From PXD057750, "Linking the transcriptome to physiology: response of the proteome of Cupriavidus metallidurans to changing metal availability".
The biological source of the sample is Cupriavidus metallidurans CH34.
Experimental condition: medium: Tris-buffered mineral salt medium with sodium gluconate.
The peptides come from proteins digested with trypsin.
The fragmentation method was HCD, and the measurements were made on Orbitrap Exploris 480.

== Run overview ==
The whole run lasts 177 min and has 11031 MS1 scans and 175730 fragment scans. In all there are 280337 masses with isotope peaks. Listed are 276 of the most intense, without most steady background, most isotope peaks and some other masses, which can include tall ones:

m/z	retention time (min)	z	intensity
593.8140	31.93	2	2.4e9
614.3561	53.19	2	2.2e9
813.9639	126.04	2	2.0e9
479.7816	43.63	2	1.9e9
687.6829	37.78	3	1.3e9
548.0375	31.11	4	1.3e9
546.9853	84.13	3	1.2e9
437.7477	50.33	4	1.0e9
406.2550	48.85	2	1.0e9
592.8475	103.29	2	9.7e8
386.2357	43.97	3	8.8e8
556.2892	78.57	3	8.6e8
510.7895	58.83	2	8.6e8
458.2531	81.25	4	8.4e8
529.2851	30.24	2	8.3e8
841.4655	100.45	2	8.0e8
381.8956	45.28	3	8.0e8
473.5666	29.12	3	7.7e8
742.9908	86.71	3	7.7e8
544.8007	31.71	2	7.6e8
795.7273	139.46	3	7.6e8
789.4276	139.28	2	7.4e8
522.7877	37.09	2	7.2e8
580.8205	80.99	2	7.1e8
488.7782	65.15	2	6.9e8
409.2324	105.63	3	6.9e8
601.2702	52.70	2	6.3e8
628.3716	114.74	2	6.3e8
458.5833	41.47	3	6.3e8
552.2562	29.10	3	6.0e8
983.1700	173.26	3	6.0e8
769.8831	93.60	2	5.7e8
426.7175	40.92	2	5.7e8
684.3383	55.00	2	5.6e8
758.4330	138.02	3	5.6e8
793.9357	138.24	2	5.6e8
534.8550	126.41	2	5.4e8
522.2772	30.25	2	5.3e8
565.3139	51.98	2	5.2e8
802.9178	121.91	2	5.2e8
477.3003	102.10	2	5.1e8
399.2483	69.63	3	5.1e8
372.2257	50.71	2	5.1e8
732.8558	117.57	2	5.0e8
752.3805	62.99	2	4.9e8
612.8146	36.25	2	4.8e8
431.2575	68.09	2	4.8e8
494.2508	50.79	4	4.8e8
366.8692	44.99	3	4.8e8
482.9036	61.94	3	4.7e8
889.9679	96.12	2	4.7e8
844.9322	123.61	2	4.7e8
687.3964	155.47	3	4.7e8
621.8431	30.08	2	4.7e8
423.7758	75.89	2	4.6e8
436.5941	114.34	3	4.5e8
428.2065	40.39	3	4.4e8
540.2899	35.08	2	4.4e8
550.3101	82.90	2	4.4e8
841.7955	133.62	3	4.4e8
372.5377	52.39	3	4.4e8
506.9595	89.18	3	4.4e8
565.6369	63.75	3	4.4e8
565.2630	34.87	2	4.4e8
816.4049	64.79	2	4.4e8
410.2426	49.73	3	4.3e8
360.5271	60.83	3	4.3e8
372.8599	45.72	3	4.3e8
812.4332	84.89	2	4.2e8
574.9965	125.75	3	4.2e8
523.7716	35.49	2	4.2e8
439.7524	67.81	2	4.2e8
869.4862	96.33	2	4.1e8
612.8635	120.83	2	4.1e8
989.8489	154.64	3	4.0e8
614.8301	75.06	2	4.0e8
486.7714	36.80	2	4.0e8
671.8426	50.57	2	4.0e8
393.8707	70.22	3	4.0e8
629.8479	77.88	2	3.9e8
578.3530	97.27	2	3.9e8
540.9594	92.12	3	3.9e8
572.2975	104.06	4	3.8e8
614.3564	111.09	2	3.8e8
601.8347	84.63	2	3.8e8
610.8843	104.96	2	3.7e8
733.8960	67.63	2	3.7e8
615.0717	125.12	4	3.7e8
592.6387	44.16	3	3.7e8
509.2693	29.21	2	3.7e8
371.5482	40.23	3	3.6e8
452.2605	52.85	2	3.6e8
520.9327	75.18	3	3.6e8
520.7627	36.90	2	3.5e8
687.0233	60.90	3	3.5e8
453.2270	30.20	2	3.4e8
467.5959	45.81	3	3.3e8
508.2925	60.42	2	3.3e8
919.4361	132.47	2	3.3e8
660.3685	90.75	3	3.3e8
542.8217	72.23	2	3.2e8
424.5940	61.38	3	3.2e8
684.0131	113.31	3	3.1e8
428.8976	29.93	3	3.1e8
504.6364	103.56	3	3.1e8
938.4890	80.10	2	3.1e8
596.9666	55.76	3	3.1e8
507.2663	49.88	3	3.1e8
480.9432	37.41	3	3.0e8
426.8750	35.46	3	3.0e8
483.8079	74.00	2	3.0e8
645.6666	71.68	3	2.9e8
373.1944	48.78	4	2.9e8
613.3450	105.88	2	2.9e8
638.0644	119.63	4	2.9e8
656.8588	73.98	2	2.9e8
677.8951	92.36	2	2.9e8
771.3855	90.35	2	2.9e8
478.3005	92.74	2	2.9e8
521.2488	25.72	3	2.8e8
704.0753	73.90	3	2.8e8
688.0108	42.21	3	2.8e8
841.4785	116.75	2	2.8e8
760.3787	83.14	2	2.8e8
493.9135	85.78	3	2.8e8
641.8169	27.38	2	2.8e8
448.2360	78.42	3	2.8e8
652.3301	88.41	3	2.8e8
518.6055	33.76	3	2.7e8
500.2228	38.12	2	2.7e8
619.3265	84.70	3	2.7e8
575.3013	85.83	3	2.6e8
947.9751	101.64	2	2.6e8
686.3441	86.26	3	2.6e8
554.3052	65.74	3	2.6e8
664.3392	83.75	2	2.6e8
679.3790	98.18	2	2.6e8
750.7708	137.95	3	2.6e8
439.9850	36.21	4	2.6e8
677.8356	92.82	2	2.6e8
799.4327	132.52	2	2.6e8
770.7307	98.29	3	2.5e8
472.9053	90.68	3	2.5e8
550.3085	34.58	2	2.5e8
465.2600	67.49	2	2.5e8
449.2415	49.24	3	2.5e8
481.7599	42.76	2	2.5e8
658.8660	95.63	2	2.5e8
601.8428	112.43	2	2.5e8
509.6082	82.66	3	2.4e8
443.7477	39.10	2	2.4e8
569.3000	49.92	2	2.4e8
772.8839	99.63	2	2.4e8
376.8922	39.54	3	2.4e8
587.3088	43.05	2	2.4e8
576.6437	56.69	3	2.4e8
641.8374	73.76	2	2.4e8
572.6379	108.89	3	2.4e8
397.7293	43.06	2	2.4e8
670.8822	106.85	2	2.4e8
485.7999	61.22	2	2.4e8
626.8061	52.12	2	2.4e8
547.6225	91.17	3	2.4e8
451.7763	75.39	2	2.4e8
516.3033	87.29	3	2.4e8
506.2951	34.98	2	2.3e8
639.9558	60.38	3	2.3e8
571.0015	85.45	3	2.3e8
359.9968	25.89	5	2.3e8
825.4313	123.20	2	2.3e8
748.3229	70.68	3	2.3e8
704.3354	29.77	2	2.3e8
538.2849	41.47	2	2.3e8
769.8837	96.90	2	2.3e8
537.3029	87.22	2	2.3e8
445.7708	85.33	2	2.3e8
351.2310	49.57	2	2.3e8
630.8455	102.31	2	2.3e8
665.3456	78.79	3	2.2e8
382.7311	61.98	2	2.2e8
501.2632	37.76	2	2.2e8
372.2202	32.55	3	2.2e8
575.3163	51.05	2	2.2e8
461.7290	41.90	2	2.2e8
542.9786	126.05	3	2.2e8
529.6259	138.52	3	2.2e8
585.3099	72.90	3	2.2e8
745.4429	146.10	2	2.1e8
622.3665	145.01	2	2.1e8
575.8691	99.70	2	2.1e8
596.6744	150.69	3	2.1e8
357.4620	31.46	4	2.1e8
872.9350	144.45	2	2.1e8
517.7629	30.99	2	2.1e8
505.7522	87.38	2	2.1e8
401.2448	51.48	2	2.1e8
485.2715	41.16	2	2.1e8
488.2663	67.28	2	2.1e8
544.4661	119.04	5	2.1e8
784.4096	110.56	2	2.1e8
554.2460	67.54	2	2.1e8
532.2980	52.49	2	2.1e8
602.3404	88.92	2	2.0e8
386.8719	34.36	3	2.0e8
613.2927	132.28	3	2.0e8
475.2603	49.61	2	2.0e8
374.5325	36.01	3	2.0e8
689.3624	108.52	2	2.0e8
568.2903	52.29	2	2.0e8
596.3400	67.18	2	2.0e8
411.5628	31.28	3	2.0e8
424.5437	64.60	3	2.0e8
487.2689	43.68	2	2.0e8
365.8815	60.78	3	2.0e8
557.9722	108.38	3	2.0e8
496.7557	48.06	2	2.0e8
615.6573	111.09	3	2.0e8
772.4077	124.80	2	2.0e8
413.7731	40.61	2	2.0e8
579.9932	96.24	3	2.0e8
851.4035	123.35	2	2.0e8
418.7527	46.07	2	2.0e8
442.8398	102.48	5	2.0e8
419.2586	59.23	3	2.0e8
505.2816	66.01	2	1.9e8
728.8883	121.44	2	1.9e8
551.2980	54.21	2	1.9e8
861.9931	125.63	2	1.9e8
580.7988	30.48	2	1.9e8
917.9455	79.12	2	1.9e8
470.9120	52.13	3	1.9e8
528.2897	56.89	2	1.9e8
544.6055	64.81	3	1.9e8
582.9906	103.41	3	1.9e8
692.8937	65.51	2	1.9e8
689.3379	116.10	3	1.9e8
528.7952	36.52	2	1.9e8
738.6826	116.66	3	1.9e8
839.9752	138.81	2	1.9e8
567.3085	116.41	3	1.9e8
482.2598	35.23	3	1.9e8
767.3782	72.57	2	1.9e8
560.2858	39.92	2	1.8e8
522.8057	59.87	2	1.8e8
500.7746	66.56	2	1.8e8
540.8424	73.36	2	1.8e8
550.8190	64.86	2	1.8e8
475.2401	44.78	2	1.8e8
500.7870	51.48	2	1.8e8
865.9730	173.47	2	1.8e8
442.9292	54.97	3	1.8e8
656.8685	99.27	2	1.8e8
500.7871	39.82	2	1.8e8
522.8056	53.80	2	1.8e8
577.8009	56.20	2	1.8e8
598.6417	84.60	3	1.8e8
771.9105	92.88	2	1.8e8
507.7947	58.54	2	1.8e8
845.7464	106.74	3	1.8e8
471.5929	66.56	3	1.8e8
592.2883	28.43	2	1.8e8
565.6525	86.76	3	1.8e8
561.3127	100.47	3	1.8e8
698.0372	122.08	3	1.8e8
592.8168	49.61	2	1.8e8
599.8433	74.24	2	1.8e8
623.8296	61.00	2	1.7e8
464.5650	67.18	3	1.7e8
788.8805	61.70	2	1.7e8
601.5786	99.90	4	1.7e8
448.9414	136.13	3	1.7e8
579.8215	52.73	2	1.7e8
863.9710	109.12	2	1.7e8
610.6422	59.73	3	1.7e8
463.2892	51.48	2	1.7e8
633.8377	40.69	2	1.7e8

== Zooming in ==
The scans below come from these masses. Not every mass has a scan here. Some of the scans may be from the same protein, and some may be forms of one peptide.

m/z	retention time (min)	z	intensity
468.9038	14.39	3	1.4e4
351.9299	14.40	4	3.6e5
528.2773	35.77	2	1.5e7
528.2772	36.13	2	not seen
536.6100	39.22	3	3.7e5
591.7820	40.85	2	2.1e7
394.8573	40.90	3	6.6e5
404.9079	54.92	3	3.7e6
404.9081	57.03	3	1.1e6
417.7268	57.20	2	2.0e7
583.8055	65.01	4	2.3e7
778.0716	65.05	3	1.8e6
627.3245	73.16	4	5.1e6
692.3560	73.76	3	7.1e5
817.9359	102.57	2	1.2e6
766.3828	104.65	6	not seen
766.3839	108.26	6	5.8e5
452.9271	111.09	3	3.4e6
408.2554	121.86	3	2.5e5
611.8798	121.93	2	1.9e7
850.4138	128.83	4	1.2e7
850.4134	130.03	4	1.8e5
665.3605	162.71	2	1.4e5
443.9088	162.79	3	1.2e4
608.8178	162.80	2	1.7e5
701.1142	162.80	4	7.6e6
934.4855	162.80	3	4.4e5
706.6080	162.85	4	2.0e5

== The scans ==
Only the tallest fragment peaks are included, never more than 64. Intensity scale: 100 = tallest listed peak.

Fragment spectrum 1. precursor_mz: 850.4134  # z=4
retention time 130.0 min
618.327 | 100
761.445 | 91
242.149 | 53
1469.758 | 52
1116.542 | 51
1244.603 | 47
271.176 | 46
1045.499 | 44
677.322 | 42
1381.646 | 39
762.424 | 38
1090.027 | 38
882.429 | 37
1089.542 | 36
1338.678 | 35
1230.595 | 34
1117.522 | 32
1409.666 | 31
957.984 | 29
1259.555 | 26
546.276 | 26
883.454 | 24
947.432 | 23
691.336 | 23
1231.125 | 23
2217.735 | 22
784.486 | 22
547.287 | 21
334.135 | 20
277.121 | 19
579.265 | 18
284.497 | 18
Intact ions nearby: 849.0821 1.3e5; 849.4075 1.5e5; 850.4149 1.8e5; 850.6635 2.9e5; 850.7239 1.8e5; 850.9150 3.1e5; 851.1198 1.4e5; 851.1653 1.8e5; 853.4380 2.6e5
Marked peaks:
  618.327 y6
  1116.542 y10
  1244.603 y11
  1045.499 y9
  1381.646 y12
  882.429 y8
  1230.595 y22(2+)
  957.984 y17(2+)
  691.336 y12(2+)
Assignment: AVGYGFESQTDTEVVAHLIHQAYTYPSSATR
Match confidence: probable

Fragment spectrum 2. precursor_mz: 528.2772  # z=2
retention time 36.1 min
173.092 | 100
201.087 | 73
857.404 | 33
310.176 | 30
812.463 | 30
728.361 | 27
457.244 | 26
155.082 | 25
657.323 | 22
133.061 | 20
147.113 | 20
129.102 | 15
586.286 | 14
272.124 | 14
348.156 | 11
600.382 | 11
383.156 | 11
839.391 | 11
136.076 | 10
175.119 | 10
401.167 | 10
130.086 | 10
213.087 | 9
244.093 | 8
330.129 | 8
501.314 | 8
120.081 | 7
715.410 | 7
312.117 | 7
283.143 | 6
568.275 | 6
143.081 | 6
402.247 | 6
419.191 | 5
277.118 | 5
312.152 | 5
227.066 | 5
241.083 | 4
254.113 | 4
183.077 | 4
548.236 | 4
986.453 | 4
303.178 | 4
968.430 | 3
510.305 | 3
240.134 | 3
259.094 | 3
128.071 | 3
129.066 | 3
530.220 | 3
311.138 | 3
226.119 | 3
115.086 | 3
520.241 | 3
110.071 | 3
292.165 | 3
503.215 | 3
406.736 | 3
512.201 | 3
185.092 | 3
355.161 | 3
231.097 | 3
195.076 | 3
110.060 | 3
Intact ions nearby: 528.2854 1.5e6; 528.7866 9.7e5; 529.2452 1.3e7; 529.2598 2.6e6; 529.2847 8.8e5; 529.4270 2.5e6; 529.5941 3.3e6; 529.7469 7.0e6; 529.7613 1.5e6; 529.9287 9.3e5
Marked peaks:
  812.463 y8
  600.382 y6
  175.119 y1
  244.093 b2
  501.314 y5
  715.410 y7
  402.247 y4
  227.066 b2-NH3
  303.178 y3
  406.736 y8(2+)
Assignment: DQPDVVVGAR
Match confidence: probable
Another precursor seems to contribute: AEEAAEFYK, 2+, precursor 529.25. Ions: y1 147.113, b2 201.087, y2 310.176, b3 330.129, b4 401.167, y3 457.244, y4 586.286, y5 657.323, y6 728.361, y7 857.404, y8 986.453

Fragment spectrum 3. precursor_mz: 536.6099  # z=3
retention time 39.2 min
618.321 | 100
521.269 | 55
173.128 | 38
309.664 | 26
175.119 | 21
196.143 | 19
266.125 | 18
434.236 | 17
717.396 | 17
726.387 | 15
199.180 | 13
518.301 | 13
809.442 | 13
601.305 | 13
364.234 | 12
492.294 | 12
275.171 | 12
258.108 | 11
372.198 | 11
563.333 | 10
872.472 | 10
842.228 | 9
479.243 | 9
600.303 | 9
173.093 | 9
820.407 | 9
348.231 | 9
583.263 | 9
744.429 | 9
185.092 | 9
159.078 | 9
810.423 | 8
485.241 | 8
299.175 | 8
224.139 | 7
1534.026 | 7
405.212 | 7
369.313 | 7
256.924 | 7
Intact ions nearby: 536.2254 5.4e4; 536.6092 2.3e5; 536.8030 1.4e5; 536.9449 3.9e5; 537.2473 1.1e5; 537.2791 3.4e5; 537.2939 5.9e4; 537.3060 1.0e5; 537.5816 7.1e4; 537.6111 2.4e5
Marked peaks:
  618.321 y6
  521.269 y5
  309.664 y6(2+)
  175.119 y1
  266.125 int(HQ)
  434.236 y4
  726.387 b6
  199.180 a2
  364.234 b3
  492.294 b4
  563.333 b5
  173.093 int(AT)
  185.092 int(PS)
  159.078 int(SA)
Assignment: LIHQAYTYPSSATR
Match confidence: confident

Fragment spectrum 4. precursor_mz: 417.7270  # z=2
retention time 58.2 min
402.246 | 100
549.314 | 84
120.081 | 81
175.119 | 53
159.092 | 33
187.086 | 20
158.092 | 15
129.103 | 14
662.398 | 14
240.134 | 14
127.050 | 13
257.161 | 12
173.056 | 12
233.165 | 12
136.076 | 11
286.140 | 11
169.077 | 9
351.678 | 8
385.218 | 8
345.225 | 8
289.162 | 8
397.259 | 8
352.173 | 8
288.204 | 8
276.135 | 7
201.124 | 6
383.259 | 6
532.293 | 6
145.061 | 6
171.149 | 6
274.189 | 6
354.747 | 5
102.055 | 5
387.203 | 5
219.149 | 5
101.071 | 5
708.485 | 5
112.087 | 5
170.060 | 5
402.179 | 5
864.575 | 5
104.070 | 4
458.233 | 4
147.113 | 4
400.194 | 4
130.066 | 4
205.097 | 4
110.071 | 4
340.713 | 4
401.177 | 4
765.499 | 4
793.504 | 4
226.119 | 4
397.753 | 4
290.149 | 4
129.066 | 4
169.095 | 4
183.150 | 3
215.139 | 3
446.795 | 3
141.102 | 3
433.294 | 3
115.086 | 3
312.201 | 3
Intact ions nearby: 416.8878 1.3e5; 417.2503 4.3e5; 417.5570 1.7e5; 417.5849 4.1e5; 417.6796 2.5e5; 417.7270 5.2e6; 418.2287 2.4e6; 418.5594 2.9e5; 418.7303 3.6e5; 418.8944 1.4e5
Marked peaks:
  402.246 y4
  549.314 y5
  120.081 immonium F
  175.119 y1
  158.092 y1-NH3
  662.398 y6
  257.161 y2-NH3
  173.056 b2
  286.140 b3
  385.218 y4-NH3
  345.225 y3
  276.135 int(FGA)
  532.293 y5-NH3
  145.061 a2
  274.189 y2
  101.071 int(GA-CO)
  112.087 immonium R-NH3
  205.097 int(FG)
  129.066 int(GA)
Assignment: GDLFGAVR
Match confidence: confident

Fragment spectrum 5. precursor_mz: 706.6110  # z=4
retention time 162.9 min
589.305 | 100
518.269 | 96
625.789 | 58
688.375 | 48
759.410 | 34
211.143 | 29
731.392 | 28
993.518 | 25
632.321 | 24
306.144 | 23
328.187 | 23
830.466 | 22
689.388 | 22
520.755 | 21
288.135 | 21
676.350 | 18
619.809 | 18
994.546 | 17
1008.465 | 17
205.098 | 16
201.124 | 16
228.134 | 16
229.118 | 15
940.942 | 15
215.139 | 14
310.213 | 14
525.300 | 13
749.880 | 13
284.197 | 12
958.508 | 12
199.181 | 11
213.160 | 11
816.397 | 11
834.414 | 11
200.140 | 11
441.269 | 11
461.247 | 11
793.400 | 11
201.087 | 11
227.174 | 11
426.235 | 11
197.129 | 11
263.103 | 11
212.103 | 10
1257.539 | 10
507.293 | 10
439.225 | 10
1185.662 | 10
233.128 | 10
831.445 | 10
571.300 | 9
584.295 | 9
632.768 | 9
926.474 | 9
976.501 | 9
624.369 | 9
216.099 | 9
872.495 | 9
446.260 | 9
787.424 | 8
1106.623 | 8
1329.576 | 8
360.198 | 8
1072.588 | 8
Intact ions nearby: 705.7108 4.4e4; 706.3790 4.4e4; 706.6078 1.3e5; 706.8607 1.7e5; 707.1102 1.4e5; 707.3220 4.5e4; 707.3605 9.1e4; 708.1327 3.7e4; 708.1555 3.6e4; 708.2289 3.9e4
Marked peaks:
  589.305 y6
  518.269 y5
  688.375 y7
  759.410 y8
  211.143 int(PL)
  676.350 y14(2+)
  619.809 y13(2+)
  994.546 b11
  1008.465 y20(2+)
  228.134 int(VAG)
  310.213 int(PLV)
  525.300 b6
  749.880 y15(2+)
  284.197 int(VAL)
  213.160 int(LV)
  461.247 y4
  793.400 y16(2+)
  426.235 b5
  507.293 b6-H2O
  571.300 y6-H2O
  584.295 y12(2+)
  624.369 b7
  216.099 b3
  872.495 y9
  360.198 y3
Assignment: AGSPLVVALGEDESFLASDALAVAGTANR with a sodium ion in place of a proton (+21.982 Da) (unlocalised)
Match confidence: probable

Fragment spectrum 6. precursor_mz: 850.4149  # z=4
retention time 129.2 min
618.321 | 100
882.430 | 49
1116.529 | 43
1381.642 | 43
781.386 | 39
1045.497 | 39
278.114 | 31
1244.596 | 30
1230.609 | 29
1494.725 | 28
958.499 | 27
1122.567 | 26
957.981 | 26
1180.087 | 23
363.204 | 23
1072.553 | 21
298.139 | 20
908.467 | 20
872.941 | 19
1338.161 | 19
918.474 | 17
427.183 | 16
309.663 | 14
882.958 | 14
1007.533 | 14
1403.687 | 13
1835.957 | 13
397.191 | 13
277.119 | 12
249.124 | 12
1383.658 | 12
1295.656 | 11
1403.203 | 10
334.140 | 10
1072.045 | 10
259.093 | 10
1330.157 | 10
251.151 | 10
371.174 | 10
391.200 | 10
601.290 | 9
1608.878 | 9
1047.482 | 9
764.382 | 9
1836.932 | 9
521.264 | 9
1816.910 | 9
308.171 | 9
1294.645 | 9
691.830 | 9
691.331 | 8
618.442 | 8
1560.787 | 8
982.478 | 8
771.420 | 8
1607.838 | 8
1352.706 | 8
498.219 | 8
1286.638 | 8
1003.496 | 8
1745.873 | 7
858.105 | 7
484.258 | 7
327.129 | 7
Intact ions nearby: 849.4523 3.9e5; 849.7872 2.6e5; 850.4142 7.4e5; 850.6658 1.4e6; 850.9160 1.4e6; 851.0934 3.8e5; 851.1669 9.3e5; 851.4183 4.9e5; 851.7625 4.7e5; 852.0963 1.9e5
The same precursor as scan 1. The peaks in common include scan 1's y8, y9, y10, y11, y12, y12(2+), y17(2+) and y22(2+).
Marked peaks:
  618.321 y6
  882.430 y8
  1116.529 y10
  1381.642 y12
  781.386 y7
  1045.497 y9
  278.114 int(GYG)
  1244.596 y11
  1230.609 y22(2+)
  1494.725 y13
  1122.567 y20(2+)
  957.981 y17(2+)
  1180.087 y21(2+)
  363.204 a4
  1072.553 y19(2+) M+1
  908.467 y16(2+)
  872.941 y15(2+)
  1338.161 y24(2+)
  309.663 y6(2+)
  1007.533 y18(2+)
  277.119 int(FE)
  249.124 int(FE-CO)
  334.140 int(GFE)
  1072.045 y19(2+)
  251.151 int(HL)
  391.200 b4
  601.290 y6-NH3
  521.264 y5
  308.171 int(VAH)
  1294.645 y23(2+)
  691.830 y12(2+) M+1
  691.331 y12(2+)
  1607.838 y14
  1003.496 y27(3+)
Assignment: AVGYGFESQTDTEVVAHLIHQAYTYPSSATR
Match confidence: confident

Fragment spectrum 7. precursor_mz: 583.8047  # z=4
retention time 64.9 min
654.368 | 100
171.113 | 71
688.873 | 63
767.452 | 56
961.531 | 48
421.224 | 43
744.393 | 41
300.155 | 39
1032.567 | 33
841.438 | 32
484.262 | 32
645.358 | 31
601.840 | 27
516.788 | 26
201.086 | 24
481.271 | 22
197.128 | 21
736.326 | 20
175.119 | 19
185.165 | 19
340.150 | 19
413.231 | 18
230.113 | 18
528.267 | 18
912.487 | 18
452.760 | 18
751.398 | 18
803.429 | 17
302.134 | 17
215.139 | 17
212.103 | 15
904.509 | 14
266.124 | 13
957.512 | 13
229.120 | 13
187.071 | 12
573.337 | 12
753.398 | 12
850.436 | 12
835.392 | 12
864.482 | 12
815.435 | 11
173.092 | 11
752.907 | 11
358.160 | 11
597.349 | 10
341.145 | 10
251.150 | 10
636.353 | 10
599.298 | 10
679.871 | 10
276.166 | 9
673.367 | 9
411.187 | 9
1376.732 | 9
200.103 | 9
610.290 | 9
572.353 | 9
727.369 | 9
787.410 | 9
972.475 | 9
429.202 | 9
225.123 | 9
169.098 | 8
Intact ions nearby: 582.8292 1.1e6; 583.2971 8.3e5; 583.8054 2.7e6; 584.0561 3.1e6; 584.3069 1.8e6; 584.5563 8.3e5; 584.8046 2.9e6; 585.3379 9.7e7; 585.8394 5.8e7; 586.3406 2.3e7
Marked peaks:
  654.368 y6
  171.113 b2
  688.873 y14(2+)
  767.452 y7
  961.531 y9
  744.393 y15-NH3(2+)
  300.155 b3
  1032.567 y10
  484.262 y4
  645.358 y13(2+)
  601.840 y12(2+)
  516.788 y10(2+)
  201.086 int(AE)
  481.271 y9(2+)
  175.119 y1
  340.150 int(ELD-H2O)
  413.231 y3
  230.113 int(QT)
  528.267 b5
  452.760 y8(2+)
  803.429 y16(2+)
  212.103 int(QT-H2O)
  904.509 y8
  266.124 int(AGH)
  229.120 int(LD)
  187.071 int(DA)
  573.337 y11(2+)
  173.092 int(AE-CO)
  752.907 y15(2+)
  358.160 int(ELD)
  597.349 y5
  251.150 int(HI)
  636.353 y6-H2O
  599.298 b6
  679.871 y14-H2O(2+)
  276.166 y2
  1376.732 y14
  200.103 int(AQ)
  727.369 b7
Assignment: VAELDAQTQSSGLAGHIGIAHTR
Match confidence: confident

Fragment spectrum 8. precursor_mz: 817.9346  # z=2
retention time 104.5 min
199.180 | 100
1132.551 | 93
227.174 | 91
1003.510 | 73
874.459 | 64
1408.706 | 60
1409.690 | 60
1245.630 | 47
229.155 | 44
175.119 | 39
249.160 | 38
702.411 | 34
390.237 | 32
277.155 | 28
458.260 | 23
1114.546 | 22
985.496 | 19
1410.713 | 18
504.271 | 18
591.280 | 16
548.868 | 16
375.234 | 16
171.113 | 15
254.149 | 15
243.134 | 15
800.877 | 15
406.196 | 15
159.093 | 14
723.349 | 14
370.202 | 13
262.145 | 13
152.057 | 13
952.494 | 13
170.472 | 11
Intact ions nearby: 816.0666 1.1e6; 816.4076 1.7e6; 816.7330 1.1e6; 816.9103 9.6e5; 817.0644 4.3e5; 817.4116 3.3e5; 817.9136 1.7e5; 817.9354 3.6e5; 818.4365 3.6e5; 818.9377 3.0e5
Marked peaks:
  199.180 a2
  1132.551 y10
  227.174 b2
  1003.510 y9
  874.459 y8
  1408.706 y12
  1245.630 y11
  175.119 y1
  249.160 int(IY-CO)
  702.411 y6
  390.237 b3
  277.155 int(IY)
  1114.546 y10-H2O
  985.496 y9-H2O
  504.271 y4
  375.234 y3
  243.134 int(LE)
  406.196 int(YLE)
Assignment: IIYLEEGDVVEISR
Match confidence: confident

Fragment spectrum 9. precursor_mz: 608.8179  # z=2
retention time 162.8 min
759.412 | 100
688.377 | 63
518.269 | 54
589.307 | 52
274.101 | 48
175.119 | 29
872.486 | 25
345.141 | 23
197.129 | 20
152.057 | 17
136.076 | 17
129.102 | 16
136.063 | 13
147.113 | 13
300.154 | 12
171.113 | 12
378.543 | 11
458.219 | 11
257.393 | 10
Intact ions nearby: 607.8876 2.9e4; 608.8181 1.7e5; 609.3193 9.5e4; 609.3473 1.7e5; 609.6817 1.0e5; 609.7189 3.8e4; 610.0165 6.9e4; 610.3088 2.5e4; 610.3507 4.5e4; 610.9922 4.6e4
Against scan 5, the neutral mass is about 1606.79 Da lighter. Shared peaks include scan 5's y5, y6, y7, y8 and y9.
Marked peaks:
  759.412 y8
  688.377 y7
  518.269 y5
  589.307 y6
  274.101 b3
  175.119 y1
  872.486 y9
  345.141 b4
  300.154 int(DAL)
  171.113 int(AV)
  458.219 b5
Assignment: ASDALAVAGTANR
Match confidence: confident

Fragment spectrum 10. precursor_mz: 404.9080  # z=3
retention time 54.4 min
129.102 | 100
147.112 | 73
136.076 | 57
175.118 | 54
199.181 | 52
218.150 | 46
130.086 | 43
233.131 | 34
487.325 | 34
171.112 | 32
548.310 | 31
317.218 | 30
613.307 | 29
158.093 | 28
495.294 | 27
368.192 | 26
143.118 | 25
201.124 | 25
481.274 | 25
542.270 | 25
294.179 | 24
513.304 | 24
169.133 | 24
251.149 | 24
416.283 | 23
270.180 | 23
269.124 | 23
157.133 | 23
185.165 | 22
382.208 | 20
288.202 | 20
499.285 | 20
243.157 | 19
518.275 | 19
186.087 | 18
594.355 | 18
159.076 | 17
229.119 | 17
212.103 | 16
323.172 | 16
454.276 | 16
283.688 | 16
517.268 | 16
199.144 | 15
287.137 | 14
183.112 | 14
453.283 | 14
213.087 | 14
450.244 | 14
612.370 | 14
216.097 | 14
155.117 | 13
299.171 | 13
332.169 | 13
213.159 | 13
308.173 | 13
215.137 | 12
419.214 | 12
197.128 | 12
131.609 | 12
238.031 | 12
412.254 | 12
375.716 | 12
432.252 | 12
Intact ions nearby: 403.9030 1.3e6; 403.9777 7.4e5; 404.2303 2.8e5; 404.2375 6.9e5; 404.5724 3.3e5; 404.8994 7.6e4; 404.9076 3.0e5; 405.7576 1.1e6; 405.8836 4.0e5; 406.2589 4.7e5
Marked peaks:
  129.102 y1-H2O
  147.112 y1
  136.076 immonium Y
  218.150 y2
  130.086 y1-NH3
  487.325 y5
  317.218 y3
  613.307 b6
  201.124 y2-NH3
  542.270 b5
  251.149 b2
  416.283 y4
  270.180 int(AVV)
  453.283 y9(2+)
  308.173 b3
Assignment: LHGAYAIAVVAK
Match confidence: confident

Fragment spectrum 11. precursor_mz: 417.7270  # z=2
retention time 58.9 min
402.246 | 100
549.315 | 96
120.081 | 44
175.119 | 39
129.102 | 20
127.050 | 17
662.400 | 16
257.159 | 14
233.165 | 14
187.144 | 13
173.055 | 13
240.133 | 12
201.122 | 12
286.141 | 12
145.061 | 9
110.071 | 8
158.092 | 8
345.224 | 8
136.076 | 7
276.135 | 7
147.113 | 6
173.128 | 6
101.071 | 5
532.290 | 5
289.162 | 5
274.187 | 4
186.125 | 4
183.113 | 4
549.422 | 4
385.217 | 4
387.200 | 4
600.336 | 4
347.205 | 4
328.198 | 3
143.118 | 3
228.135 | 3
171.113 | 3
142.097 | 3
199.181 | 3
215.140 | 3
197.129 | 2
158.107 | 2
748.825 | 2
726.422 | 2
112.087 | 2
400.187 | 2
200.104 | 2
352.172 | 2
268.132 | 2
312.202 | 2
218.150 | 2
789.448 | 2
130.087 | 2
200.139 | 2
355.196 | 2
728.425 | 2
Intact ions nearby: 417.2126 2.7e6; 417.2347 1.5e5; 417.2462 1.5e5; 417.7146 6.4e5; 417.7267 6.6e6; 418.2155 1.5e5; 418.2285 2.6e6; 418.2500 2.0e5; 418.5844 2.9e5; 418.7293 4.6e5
Same precursor as scan 4. The peaks in common include scan 4's b2, b3, y1, y2, y3, y4, y5 and y6.
Marked peaks:
  402.246 y4
  549.315 y5
  120.081 immonium F
  175.119 y1
  662.400 y6
  257.159 y2-NH3
  173.055 b2
  286.141 b3
  145.061 a2
  158.092 y1-NH3
  345.224 y3
  276.135 int(FGA)
  532.290 y5-NH3
  274.187 y2
  385.217 y4-NH3
  328.198 y3-NH3
  143.118 int(AV-CO)
  228.135 int(GAV)
  171.113 int(AV)
  112.087 immonium R-NH3
  268.132 b3-H2O
Assignment: GDLFGAVR
Match confidence: confident

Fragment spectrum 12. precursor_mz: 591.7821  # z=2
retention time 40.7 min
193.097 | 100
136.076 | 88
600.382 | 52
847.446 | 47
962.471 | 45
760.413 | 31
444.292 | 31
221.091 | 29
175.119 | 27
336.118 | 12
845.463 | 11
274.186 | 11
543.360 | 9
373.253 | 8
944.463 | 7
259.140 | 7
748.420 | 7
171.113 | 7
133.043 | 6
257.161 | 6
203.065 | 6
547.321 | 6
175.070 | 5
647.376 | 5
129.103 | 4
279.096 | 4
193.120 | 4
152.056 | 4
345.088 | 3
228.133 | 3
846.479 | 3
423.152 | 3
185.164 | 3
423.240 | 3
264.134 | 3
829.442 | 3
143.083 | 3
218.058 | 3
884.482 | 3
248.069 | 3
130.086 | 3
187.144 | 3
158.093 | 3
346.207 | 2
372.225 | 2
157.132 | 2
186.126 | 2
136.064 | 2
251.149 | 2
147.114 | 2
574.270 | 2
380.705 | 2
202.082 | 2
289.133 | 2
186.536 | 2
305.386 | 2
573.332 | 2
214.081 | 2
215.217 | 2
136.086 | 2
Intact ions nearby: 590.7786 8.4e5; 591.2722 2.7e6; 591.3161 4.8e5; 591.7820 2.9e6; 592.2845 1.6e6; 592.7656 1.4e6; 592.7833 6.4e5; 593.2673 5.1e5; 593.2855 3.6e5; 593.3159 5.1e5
Marked peaks:
  193.097 a2
  136.076 immonium Y
  600.382 y6
  847.446 y8
  962.471 y9
  760.413 y7
  444.292 y4
  221.091 b2
  175.119 y1
  336.118 b3
  274.186 y2
  543.360 y5
  373.253 y3
  944.463 y9-H2O
  171.113 int(VA)
  133.043 immonium C(cam)
  257.161 y2-NH3
  203.065 int(DS)
  175.070 int(DS-CO)
  279.096 int(YD)
  228.133 int(GVA)
  423.152 b4
  218.058 int(C(cam)G)
  248.069 int(SC(cam))
  158.093 y1-NH3
Assignment: GYDSC(cam)GVAVVR
Match confidence: confident

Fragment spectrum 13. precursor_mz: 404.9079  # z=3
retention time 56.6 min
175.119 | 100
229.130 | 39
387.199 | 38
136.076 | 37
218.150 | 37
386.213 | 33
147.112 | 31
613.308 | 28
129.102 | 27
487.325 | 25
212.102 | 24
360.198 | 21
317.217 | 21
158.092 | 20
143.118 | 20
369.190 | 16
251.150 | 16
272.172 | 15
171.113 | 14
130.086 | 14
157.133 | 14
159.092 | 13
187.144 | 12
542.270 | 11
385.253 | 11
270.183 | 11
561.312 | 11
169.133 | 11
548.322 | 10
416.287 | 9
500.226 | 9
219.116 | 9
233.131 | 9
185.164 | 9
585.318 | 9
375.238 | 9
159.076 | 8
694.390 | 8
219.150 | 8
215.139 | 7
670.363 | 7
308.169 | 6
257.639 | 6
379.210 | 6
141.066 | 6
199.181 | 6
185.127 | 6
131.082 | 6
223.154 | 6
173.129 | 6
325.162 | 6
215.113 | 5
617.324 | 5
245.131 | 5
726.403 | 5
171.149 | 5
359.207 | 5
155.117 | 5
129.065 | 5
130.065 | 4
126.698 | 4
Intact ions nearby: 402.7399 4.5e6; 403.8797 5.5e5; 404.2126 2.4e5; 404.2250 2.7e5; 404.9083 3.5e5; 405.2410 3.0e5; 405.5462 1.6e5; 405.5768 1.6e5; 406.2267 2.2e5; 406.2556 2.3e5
Same precursor as scan 10, but 2 min later. Shared peaks include scan 10's b3, b5, b6, y1, y2, y3, y4 and y5.
Marked peaks:
  136.076 immonium Y
  218.150 y2
  147.112 y1
  613.308 b6
  129.102 y1-H2O
  487.325 y5
  317.217 y3
  251.150 b2
  130.086 y1-NH3
  542.270 b5
  270.183 int(AVV)
  416.287 y4
  585.318 a6
  308.169 b3
  379.210 b4
  223.154 a2
  726.403 b7
Assignment: LHGAYAIAVVAK
Match confidence: confident

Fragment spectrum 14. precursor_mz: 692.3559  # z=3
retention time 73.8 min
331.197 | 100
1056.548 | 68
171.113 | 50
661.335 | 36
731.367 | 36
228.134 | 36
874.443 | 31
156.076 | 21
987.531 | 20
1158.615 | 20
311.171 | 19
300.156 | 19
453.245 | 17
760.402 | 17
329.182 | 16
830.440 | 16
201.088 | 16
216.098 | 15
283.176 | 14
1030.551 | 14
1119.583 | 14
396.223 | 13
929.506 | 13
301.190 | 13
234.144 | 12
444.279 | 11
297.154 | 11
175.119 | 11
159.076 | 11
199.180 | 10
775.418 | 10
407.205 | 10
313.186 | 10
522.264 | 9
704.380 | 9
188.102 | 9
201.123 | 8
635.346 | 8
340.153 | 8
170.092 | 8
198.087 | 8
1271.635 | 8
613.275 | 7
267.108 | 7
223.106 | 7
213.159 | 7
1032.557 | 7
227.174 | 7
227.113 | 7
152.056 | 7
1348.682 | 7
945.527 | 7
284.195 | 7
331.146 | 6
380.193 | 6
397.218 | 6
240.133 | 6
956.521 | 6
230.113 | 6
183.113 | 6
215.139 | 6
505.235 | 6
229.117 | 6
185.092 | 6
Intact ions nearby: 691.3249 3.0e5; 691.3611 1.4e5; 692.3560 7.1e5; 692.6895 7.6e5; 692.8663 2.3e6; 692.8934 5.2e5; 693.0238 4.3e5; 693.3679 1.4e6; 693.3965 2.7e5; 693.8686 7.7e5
Compared with scan 7, this peptide measures about 257.14 Da lighter. Shared peaks include scan 7's b2 and b3. Moved by the same mass: scan 7's y4 to 227.113 (y2 here), y6 to 397.218 (y4 here), y9 to 704.380 (y7 here), y10 to 775.418 (y8 here), y14 to 1119.583 (y12 here).
Marked peaks:
  171.113 b2
  156.076 y1
  300.156 b3
  1119.583 y12
  775.418 y8
  704.380 y7
  1032.557 y11
  227.113 y2
  1348.682 y14
  945.527 y10
  397.218 y4
Assignment: VAELDAQTQSSGLAGHIGIAH
Match confidence: confident

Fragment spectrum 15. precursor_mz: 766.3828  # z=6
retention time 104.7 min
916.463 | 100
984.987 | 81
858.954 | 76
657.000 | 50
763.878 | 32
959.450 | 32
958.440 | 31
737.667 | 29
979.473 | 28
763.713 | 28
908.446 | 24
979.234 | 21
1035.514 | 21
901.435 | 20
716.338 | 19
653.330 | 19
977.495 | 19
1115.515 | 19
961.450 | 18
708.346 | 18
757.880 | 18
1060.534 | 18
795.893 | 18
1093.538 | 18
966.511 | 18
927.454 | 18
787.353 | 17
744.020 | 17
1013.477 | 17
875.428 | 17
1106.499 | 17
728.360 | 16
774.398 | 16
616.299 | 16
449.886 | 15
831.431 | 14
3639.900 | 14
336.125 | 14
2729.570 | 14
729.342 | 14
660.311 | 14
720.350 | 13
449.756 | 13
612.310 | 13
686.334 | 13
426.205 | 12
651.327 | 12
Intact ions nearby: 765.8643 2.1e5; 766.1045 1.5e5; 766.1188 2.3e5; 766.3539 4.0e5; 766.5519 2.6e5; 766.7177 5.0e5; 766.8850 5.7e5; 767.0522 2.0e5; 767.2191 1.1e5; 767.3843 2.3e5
Marked peaks:
  916.463 y15(2+)
  984.987 y16(2+)
  858.954 y14(2+)
  657.000 y16(3+)
  708.346 b13(2+)
  1093.538 b10
  875.428 b8-H2O
  1106.499 b20-NH3(2+)
  449.756 y7(2+)
Assignment: WATHGKPDTVNAHPHFSDETIALVHN(deam)GIIENYEPLRDELR
Match confidence: possible
Not ruled out: WATHGKPDTVNAHPHFSDETIALVHNGIIEN(deam)YEPLRDELR (unlikely)

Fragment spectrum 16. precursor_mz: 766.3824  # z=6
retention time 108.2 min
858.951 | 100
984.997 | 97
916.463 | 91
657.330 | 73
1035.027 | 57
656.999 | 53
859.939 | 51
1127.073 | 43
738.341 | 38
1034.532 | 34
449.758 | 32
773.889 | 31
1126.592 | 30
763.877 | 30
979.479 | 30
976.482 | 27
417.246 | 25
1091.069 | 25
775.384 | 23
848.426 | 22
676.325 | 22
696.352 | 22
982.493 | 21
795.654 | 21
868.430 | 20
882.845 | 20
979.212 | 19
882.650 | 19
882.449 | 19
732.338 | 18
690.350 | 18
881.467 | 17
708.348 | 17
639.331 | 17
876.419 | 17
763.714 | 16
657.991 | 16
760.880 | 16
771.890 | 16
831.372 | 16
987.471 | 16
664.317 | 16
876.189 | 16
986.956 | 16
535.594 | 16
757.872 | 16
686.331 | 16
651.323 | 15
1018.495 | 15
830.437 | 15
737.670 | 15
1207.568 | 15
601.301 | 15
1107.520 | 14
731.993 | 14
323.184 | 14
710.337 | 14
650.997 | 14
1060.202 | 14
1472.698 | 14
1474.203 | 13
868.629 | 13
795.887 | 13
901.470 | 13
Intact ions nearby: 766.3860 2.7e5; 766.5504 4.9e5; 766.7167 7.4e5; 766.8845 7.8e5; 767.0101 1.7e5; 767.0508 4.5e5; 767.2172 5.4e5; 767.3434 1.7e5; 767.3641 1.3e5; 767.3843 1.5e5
Marked peaks:
  858.951 y14(2+)
  984.997 y16(2+)
  916.463 y15(2+)
  657.330 y16(3+) M+1
  1035.027 y17(2+) M+1
  656.999 y16(3+)
  1034.532 y17(2+)
  449.758 y7(2+)
  773.889 y12(2+)
  1126.592 y19(2+)
  976.482 b9-H2O
  417.246 y3
  1091.069 y18(2+)
  708.348 b13(2+)
  664.317 b6-NH3
  830.437 y13(2+)
  1207.568 b11
  323.184 int(HGK)
  1060.202 y27(3+)
Assignment: WATHGKPDTVNAHPHFSDETIALVHN(deam)GIIENYEPLRDELR
Match confidence: probable

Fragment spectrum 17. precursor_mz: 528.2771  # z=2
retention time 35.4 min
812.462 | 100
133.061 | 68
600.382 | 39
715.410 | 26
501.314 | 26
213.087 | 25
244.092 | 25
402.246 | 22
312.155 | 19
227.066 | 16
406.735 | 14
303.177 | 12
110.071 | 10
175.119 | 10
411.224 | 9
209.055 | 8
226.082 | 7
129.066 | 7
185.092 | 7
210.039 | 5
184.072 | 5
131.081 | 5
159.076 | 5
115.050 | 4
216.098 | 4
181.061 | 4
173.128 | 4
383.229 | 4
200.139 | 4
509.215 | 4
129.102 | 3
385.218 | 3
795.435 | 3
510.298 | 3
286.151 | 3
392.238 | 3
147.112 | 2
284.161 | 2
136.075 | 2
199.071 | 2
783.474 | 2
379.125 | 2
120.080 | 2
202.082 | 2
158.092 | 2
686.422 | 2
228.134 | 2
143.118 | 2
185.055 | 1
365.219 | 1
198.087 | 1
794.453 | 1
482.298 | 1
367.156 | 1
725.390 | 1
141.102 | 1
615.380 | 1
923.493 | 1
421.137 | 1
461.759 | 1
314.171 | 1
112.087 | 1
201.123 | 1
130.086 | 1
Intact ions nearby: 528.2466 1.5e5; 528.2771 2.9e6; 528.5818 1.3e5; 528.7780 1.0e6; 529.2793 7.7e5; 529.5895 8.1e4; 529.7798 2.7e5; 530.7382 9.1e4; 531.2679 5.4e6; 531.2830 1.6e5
The same precursor as scan 2. Recurring here: scan 2's y1, y3, y4, y5, y6, y7, y8 and y8(2+).
Marked peaks:
  812.462 y8
  600.382 y6
  715.410 y7
  501.314 y5
  213.087 int(PD)
  244.092 b2
  402.246 y4
  312.155 int(PDV)
  227.066 b2-NH3
  406.735 y8(2+)
  303.177 y3
  175.119 y1
  411.224 int(PDVV)
  226.082 b2-H2O
  129.066 int(GA)
  185.092 int(PD-CO)
  216.098 a2
  385.218 y4-NH3
  795.435 y8-NH3
  286.151 y3-NH3
  158.092 y1-NH3
  228.134 int(VGA)
  794.453 y8-H2O
  923.493 y9-NH3
  461.759 y9-H2O(2+)
  314.171 int(DVV)
  112.087 immonium R-NH3
Assignment: DQPDVVVGAR
Match confidence: confident

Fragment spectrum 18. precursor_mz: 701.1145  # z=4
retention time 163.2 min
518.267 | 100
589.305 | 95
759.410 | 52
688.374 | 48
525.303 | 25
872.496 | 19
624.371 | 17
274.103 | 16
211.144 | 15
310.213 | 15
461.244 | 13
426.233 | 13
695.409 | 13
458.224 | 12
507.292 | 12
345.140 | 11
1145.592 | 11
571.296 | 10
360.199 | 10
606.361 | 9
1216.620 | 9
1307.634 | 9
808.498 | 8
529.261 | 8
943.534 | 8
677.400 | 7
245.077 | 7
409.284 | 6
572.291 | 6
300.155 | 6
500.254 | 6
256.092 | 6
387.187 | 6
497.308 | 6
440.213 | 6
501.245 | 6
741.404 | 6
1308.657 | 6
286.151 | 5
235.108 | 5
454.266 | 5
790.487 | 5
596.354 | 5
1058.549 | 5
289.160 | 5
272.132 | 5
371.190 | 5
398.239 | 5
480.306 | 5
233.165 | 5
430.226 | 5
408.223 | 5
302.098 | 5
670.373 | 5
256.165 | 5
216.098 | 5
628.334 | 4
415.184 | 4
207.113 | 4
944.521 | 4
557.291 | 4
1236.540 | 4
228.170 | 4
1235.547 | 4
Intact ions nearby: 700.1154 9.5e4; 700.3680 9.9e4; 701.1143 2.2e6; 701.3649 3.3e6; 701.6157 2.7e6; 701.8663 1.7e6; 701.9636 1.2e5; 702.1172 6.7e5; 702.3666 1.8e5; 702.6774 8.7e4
Compared with scan 5, the neutral mass is about 21.99 Da lighter. The peaks in common include that scan's b7, y3, y4, y5, y6, y7, y8 and y9.
Marked peaks:
  518.267 y5
  589.305 y6
  759.410 y8
  688.374 y7
  525.303 b6
  872.496 y9
  624.371 b7
  274.103 int(ASD)
  211.144 int(PL)
  310.213 int(PLV)
  461.244 y4
  426.233 b5
  695.409 b8
  507.292 b6-H2O
  345.140 int(ASDA)
  1145.592 y12
  571.296 y6-H2O
  360.199 y3
  606.361 b7-H2O
  1216.620 y13
  1307.634 b14-H2O
  808.498 b9
  943.534 y10
  677.400 b8-H2O
  245.077 int(ED)
  409.284 int(PLVV)
  300.155 int(LGE)
  500.254 y5-H2O
  256.092 int(ASD-H2O)
  387.187 int(LASD)
  497.308 a6
  501.245 y5-NH3
  741.404 y8-H2O
  286.151 y6-H2O(2+)
  235.108 int(SF)
  790.487 b9-H2O
  1058.549 y11
  289.160 y2
  272.132 y2-NH3
  371.190 int(ALGE)
  398.239 a5
  408.223 b5-H2O
  302.098 int(GED)
  256.165 int(ALA)
  216.098 b3
  415.184 int(LGED)
  207.113 int(SF-CO)
Assignment: AGSPLVVALGEDESFLASDALAVAGTANR
Match confidence: confident

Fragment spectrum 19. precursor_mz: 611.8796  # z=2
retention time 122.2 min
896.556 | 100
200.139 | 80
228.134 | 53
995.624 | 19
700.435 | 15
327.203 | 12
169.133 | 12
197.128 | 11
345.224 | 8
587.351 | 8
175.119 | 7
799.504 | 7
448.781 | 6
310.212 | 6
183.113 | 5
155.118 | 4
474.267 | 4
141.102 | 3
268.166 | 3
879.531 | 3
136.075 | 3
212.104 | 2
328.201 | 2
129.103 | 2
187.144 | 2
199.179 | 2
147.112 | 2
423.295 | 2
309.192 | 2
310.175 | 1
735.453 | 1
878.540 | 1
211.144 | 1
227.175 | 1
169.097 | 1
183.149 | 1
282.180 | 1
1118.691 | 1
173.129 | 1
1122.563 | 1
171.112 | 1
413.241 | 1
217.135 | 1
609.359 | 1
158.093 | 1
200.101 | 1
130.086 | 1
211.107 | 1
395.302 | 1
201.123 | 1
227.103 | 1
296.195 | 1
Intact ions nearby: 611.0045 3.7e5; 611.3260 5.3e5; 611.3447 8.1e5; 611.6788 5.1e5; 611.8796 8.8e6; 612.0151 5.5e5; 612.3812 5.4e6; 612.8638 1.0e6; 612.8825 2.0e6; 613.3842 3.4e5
Marked peaks:
  896.556 y8
  200.139 a2
  228.134 b2
  995.624 y9
  700.435 y6
  327.203 b3
  169.133 int(VP-CO)
  197.128 int(VP)
  345.224 y3
  587.351 y5
  175.119 y1
  799.504 y7
  448.781 y8(2+)
  310.212 int(IVP)
  474.267 y4
  879.531 y8-NH3
  328.201 y3-NH3
  199.179 int(LI-CO)
  423.295 int(PVLI)
  309.192 b3-H2O
  310.175 b3-NH3
  878.540 b8
  227.175 int(LI)
  171.112 int(GL)
  413.241 int(LIEG)
  609.359 int(PVLIEG)
  158.093 y1-NH3
  211.107 b2-NH3
  296.195 int(VPV)
Assignment: NIVPVLIEGLR
Match confidence: confident

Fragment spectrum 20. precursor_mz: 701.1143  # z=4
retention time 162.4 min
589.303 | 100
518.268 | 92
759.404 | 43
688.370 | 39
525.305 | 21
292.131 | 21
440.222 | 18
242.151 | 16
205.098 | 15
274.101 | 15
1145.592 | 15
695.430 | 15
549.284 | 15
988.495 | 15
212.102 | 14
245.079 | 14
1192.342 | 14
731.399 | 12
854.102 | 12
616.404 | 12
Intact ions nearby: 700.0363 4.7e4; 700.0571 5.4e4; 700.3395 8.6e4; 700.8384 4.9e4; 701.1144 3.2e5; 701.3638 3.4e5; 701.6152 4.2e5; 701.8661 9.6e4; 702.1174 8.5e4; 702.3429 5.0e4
Same precursor as scan 18. The peaks in common include that scan's b6, y5, y6, y7, y8 and y12.
Marked peaks:
  589.303 y6
  518.268 y5
  759.404 y8
  688.370 y7
  525.305 b6
  242.151 int(ALG)
  274.101 int(ASD)
  1145.592 y12
Assignment: AGSPLVVALGEDESFLASDALAVAGTANR
Match confidence: possible

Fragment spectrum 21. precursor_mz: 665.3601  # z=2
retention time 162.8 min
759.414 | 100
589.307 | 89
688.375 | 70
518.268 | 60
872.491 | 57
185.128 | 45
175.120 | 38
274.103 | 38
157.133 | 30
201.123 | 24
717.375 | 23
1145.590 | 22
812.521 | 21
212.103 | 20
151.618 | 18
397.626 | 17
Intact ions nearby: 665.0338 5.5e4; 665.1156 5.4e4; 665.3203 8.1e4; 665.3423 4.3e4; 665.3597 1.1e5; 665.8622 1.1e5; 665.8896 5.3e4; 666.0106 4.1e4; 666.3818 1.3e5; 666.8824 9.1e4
Against scan 9, this peptide measures about 113.08 Da heavier. Recurring here: scan 9's y1, y5, y6, y7, y8 and y9.
Marked peaks:
  759.414 y8
  589.307 y6
  688.375 y7
  518.268 y5
  872.491 y9
  185.128 b2
  175.120 y1
  274.103 int(ASD)
  157.133 a2
  1145.590 y12
Assignment: LASDALAVAGTANR
Match confidence: confident

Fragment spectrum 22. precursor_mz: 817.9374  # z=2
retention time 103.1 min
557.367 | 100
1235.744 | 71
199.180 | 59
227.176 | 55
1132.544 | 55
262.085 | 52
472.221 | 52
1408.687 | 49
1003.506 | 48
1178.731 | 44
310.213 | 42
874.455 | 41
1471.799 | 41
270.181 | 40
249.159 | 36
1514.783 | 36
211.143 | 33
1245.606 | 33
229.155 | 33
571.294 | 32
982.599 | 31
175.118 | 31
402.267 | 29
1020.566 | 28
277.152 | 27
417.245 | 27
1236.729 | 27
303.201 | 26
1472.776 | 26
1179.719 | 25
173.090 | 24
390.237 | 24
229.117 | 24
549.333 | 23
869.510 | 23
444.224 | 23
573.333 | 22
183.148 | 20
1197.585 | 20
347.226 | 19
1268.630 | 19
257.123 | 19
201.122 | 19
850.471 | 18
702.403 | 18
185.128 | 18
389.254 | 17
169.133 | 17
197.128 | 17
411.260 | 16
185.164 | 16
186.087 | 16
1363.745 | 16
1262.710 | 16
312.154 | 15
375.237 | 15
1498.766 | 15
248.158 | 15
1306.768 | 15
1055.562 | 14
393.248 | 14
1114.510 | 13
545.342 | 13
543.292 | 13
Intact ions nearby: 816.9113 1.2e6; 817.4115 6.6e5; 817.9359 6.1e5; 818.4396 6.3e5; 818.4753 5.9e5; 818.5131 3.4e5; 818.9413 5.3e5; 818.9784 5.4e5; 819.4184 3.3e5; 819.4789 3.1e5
The same precursor as scan 8. The peaks in common include scan 8's y1, y3, y6, y8, y9, y10, y11 and y12.
Marked peaks:
  199.180 a2
  227.176 b2
  1132.544 y10
  1408.687 y12
  1003.506 y9
  874.455 y8
  1245.606 y11
  175.118 y1
  390.237 b3
  702.403 y6
  375.237 y3
  1114.510 y10-H2O
Assignment: IIYLEEGDVVEISR
Match confidence: confident

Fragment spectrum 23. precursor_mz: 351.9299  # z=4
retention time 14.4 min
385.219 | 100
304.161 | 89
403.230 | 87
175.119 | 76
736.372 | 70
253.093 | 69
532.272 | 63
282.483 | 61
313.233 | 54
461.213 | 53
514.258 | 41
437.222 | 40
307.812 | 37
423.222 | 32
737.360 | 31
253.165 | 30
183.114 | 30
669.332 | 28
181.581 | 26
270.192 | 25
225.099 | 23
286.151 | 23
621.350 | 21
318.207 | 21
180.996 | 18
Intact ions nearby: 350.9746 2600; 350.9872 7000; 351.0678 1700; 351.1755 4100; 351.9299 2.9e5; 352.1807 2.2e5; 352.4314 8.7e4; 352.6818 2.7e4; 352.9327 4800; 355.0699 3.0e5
Marked peaks:
  385.219 b3
  304.161 y2
  403.230 y3
  175.119 y1
  736.372 b6
  253.093 int(HD)
  532.272 y4
  461.213 y7(2+)
  514.258 y4-H2O
  437.222 b7(2+)
  307.812 y7(3+)
  253.165 b2-NH3
  669.332 y5
  270.192 b2
  225.099 int(HD-CO)
  286.151 y2-H2O
  621.350 b5
Assignment: IRDVHDHEVER
Match confidence: confident

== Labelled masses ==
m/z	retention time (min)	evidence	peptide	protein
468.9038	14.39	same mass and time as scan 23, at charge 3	IRDVHDHEVER	glmS
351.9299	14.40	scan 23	IRDVHDHEVER	glmS
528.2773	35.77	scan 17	DQPDVVVGAR	glmS
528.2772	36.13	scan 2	DQPDVVVGAR	glmS
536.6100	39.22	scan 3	LIHQAYTYPSSATR	glmS
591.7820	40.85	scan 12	GYDSC(cam)GVAVVR	glmS
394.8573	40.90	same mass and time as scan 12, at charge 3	GYDSC(cam)GVAVVR	glmS
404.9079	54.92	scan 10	LHGAYAIAVVAK	glmS
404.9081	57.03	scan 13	LHGAYAIAVVAK	glmS
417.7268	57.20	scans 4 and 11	GDLFGAVR	glmS
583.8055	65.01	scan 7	VAELDAQTQSSGLAGHIGIAHTR	glmS
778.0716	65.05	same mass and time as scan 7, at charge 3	VAELDAQTQSSGLAGHIGIAHTR	glmS
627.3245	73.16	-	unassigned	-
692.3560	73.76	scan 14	VAELDAQTQSSGLAGHIGIAH	glmS
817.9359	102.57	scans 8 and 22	IIYLEEGDVVEISR	glmS
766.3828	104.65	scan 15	WATHGKPDTVNAHPHFSDETIALVHN(deam)GIIENYEPLRDELR (uncertain)	glmS, if the peptide is right
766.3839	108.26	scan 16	WATHGKPDTVNAHPHFSDETIALVHN(deam)GIIENYEPLRDELR	glmS
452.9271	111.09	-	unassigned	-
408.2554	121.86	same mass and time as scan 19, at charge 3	NIVPVLIEGLR	glmS
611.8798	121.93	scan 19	NIVPVLIEGLR	glmS
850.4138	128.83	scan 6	AVGYGFESQTDTEVVAHLIHQAYTYPSSATR	glmS
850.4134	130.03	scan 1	AVGYGFESQTDTEVVAHLIHQAYTYPSSATR	glmS
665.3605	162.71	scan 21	LASDALAVAGTANR	glmS
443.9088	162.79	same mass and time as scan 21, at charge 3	LASDALAVAGTANR	glmS
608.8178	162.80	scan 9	ASDALAVAGTANR	glmS
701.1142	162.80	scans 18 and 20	AGSPLVVALGEDESFLASDALAVAGTANR	glmS
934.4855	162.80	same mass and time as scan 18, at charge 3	AGSPLVVALGEDESFLASDALAVAGTANR	glmS
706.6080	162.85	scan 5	AGSPLVVALGEDESFLASDALAVAGTANR plus a sodium ion in place of a proton (+21.982 Da), site not determined	glmS

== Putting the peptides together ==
- Scans 1, 2, 3, 4, 5, 6, 7, 8, 9, 10, 11, 12, 13, 14, 16, 17, 18, 19, 21, 22 and 23: 15 peptides of Glutamine--fructose-6-phosphate aminotransferase [isomerizing] (glmS, Q1LS03). These scans cover residues 12-22, 28-38, 51-152, 158-222 and 227-237 of its 612 residues. Scans 15 and 20 may belong here too.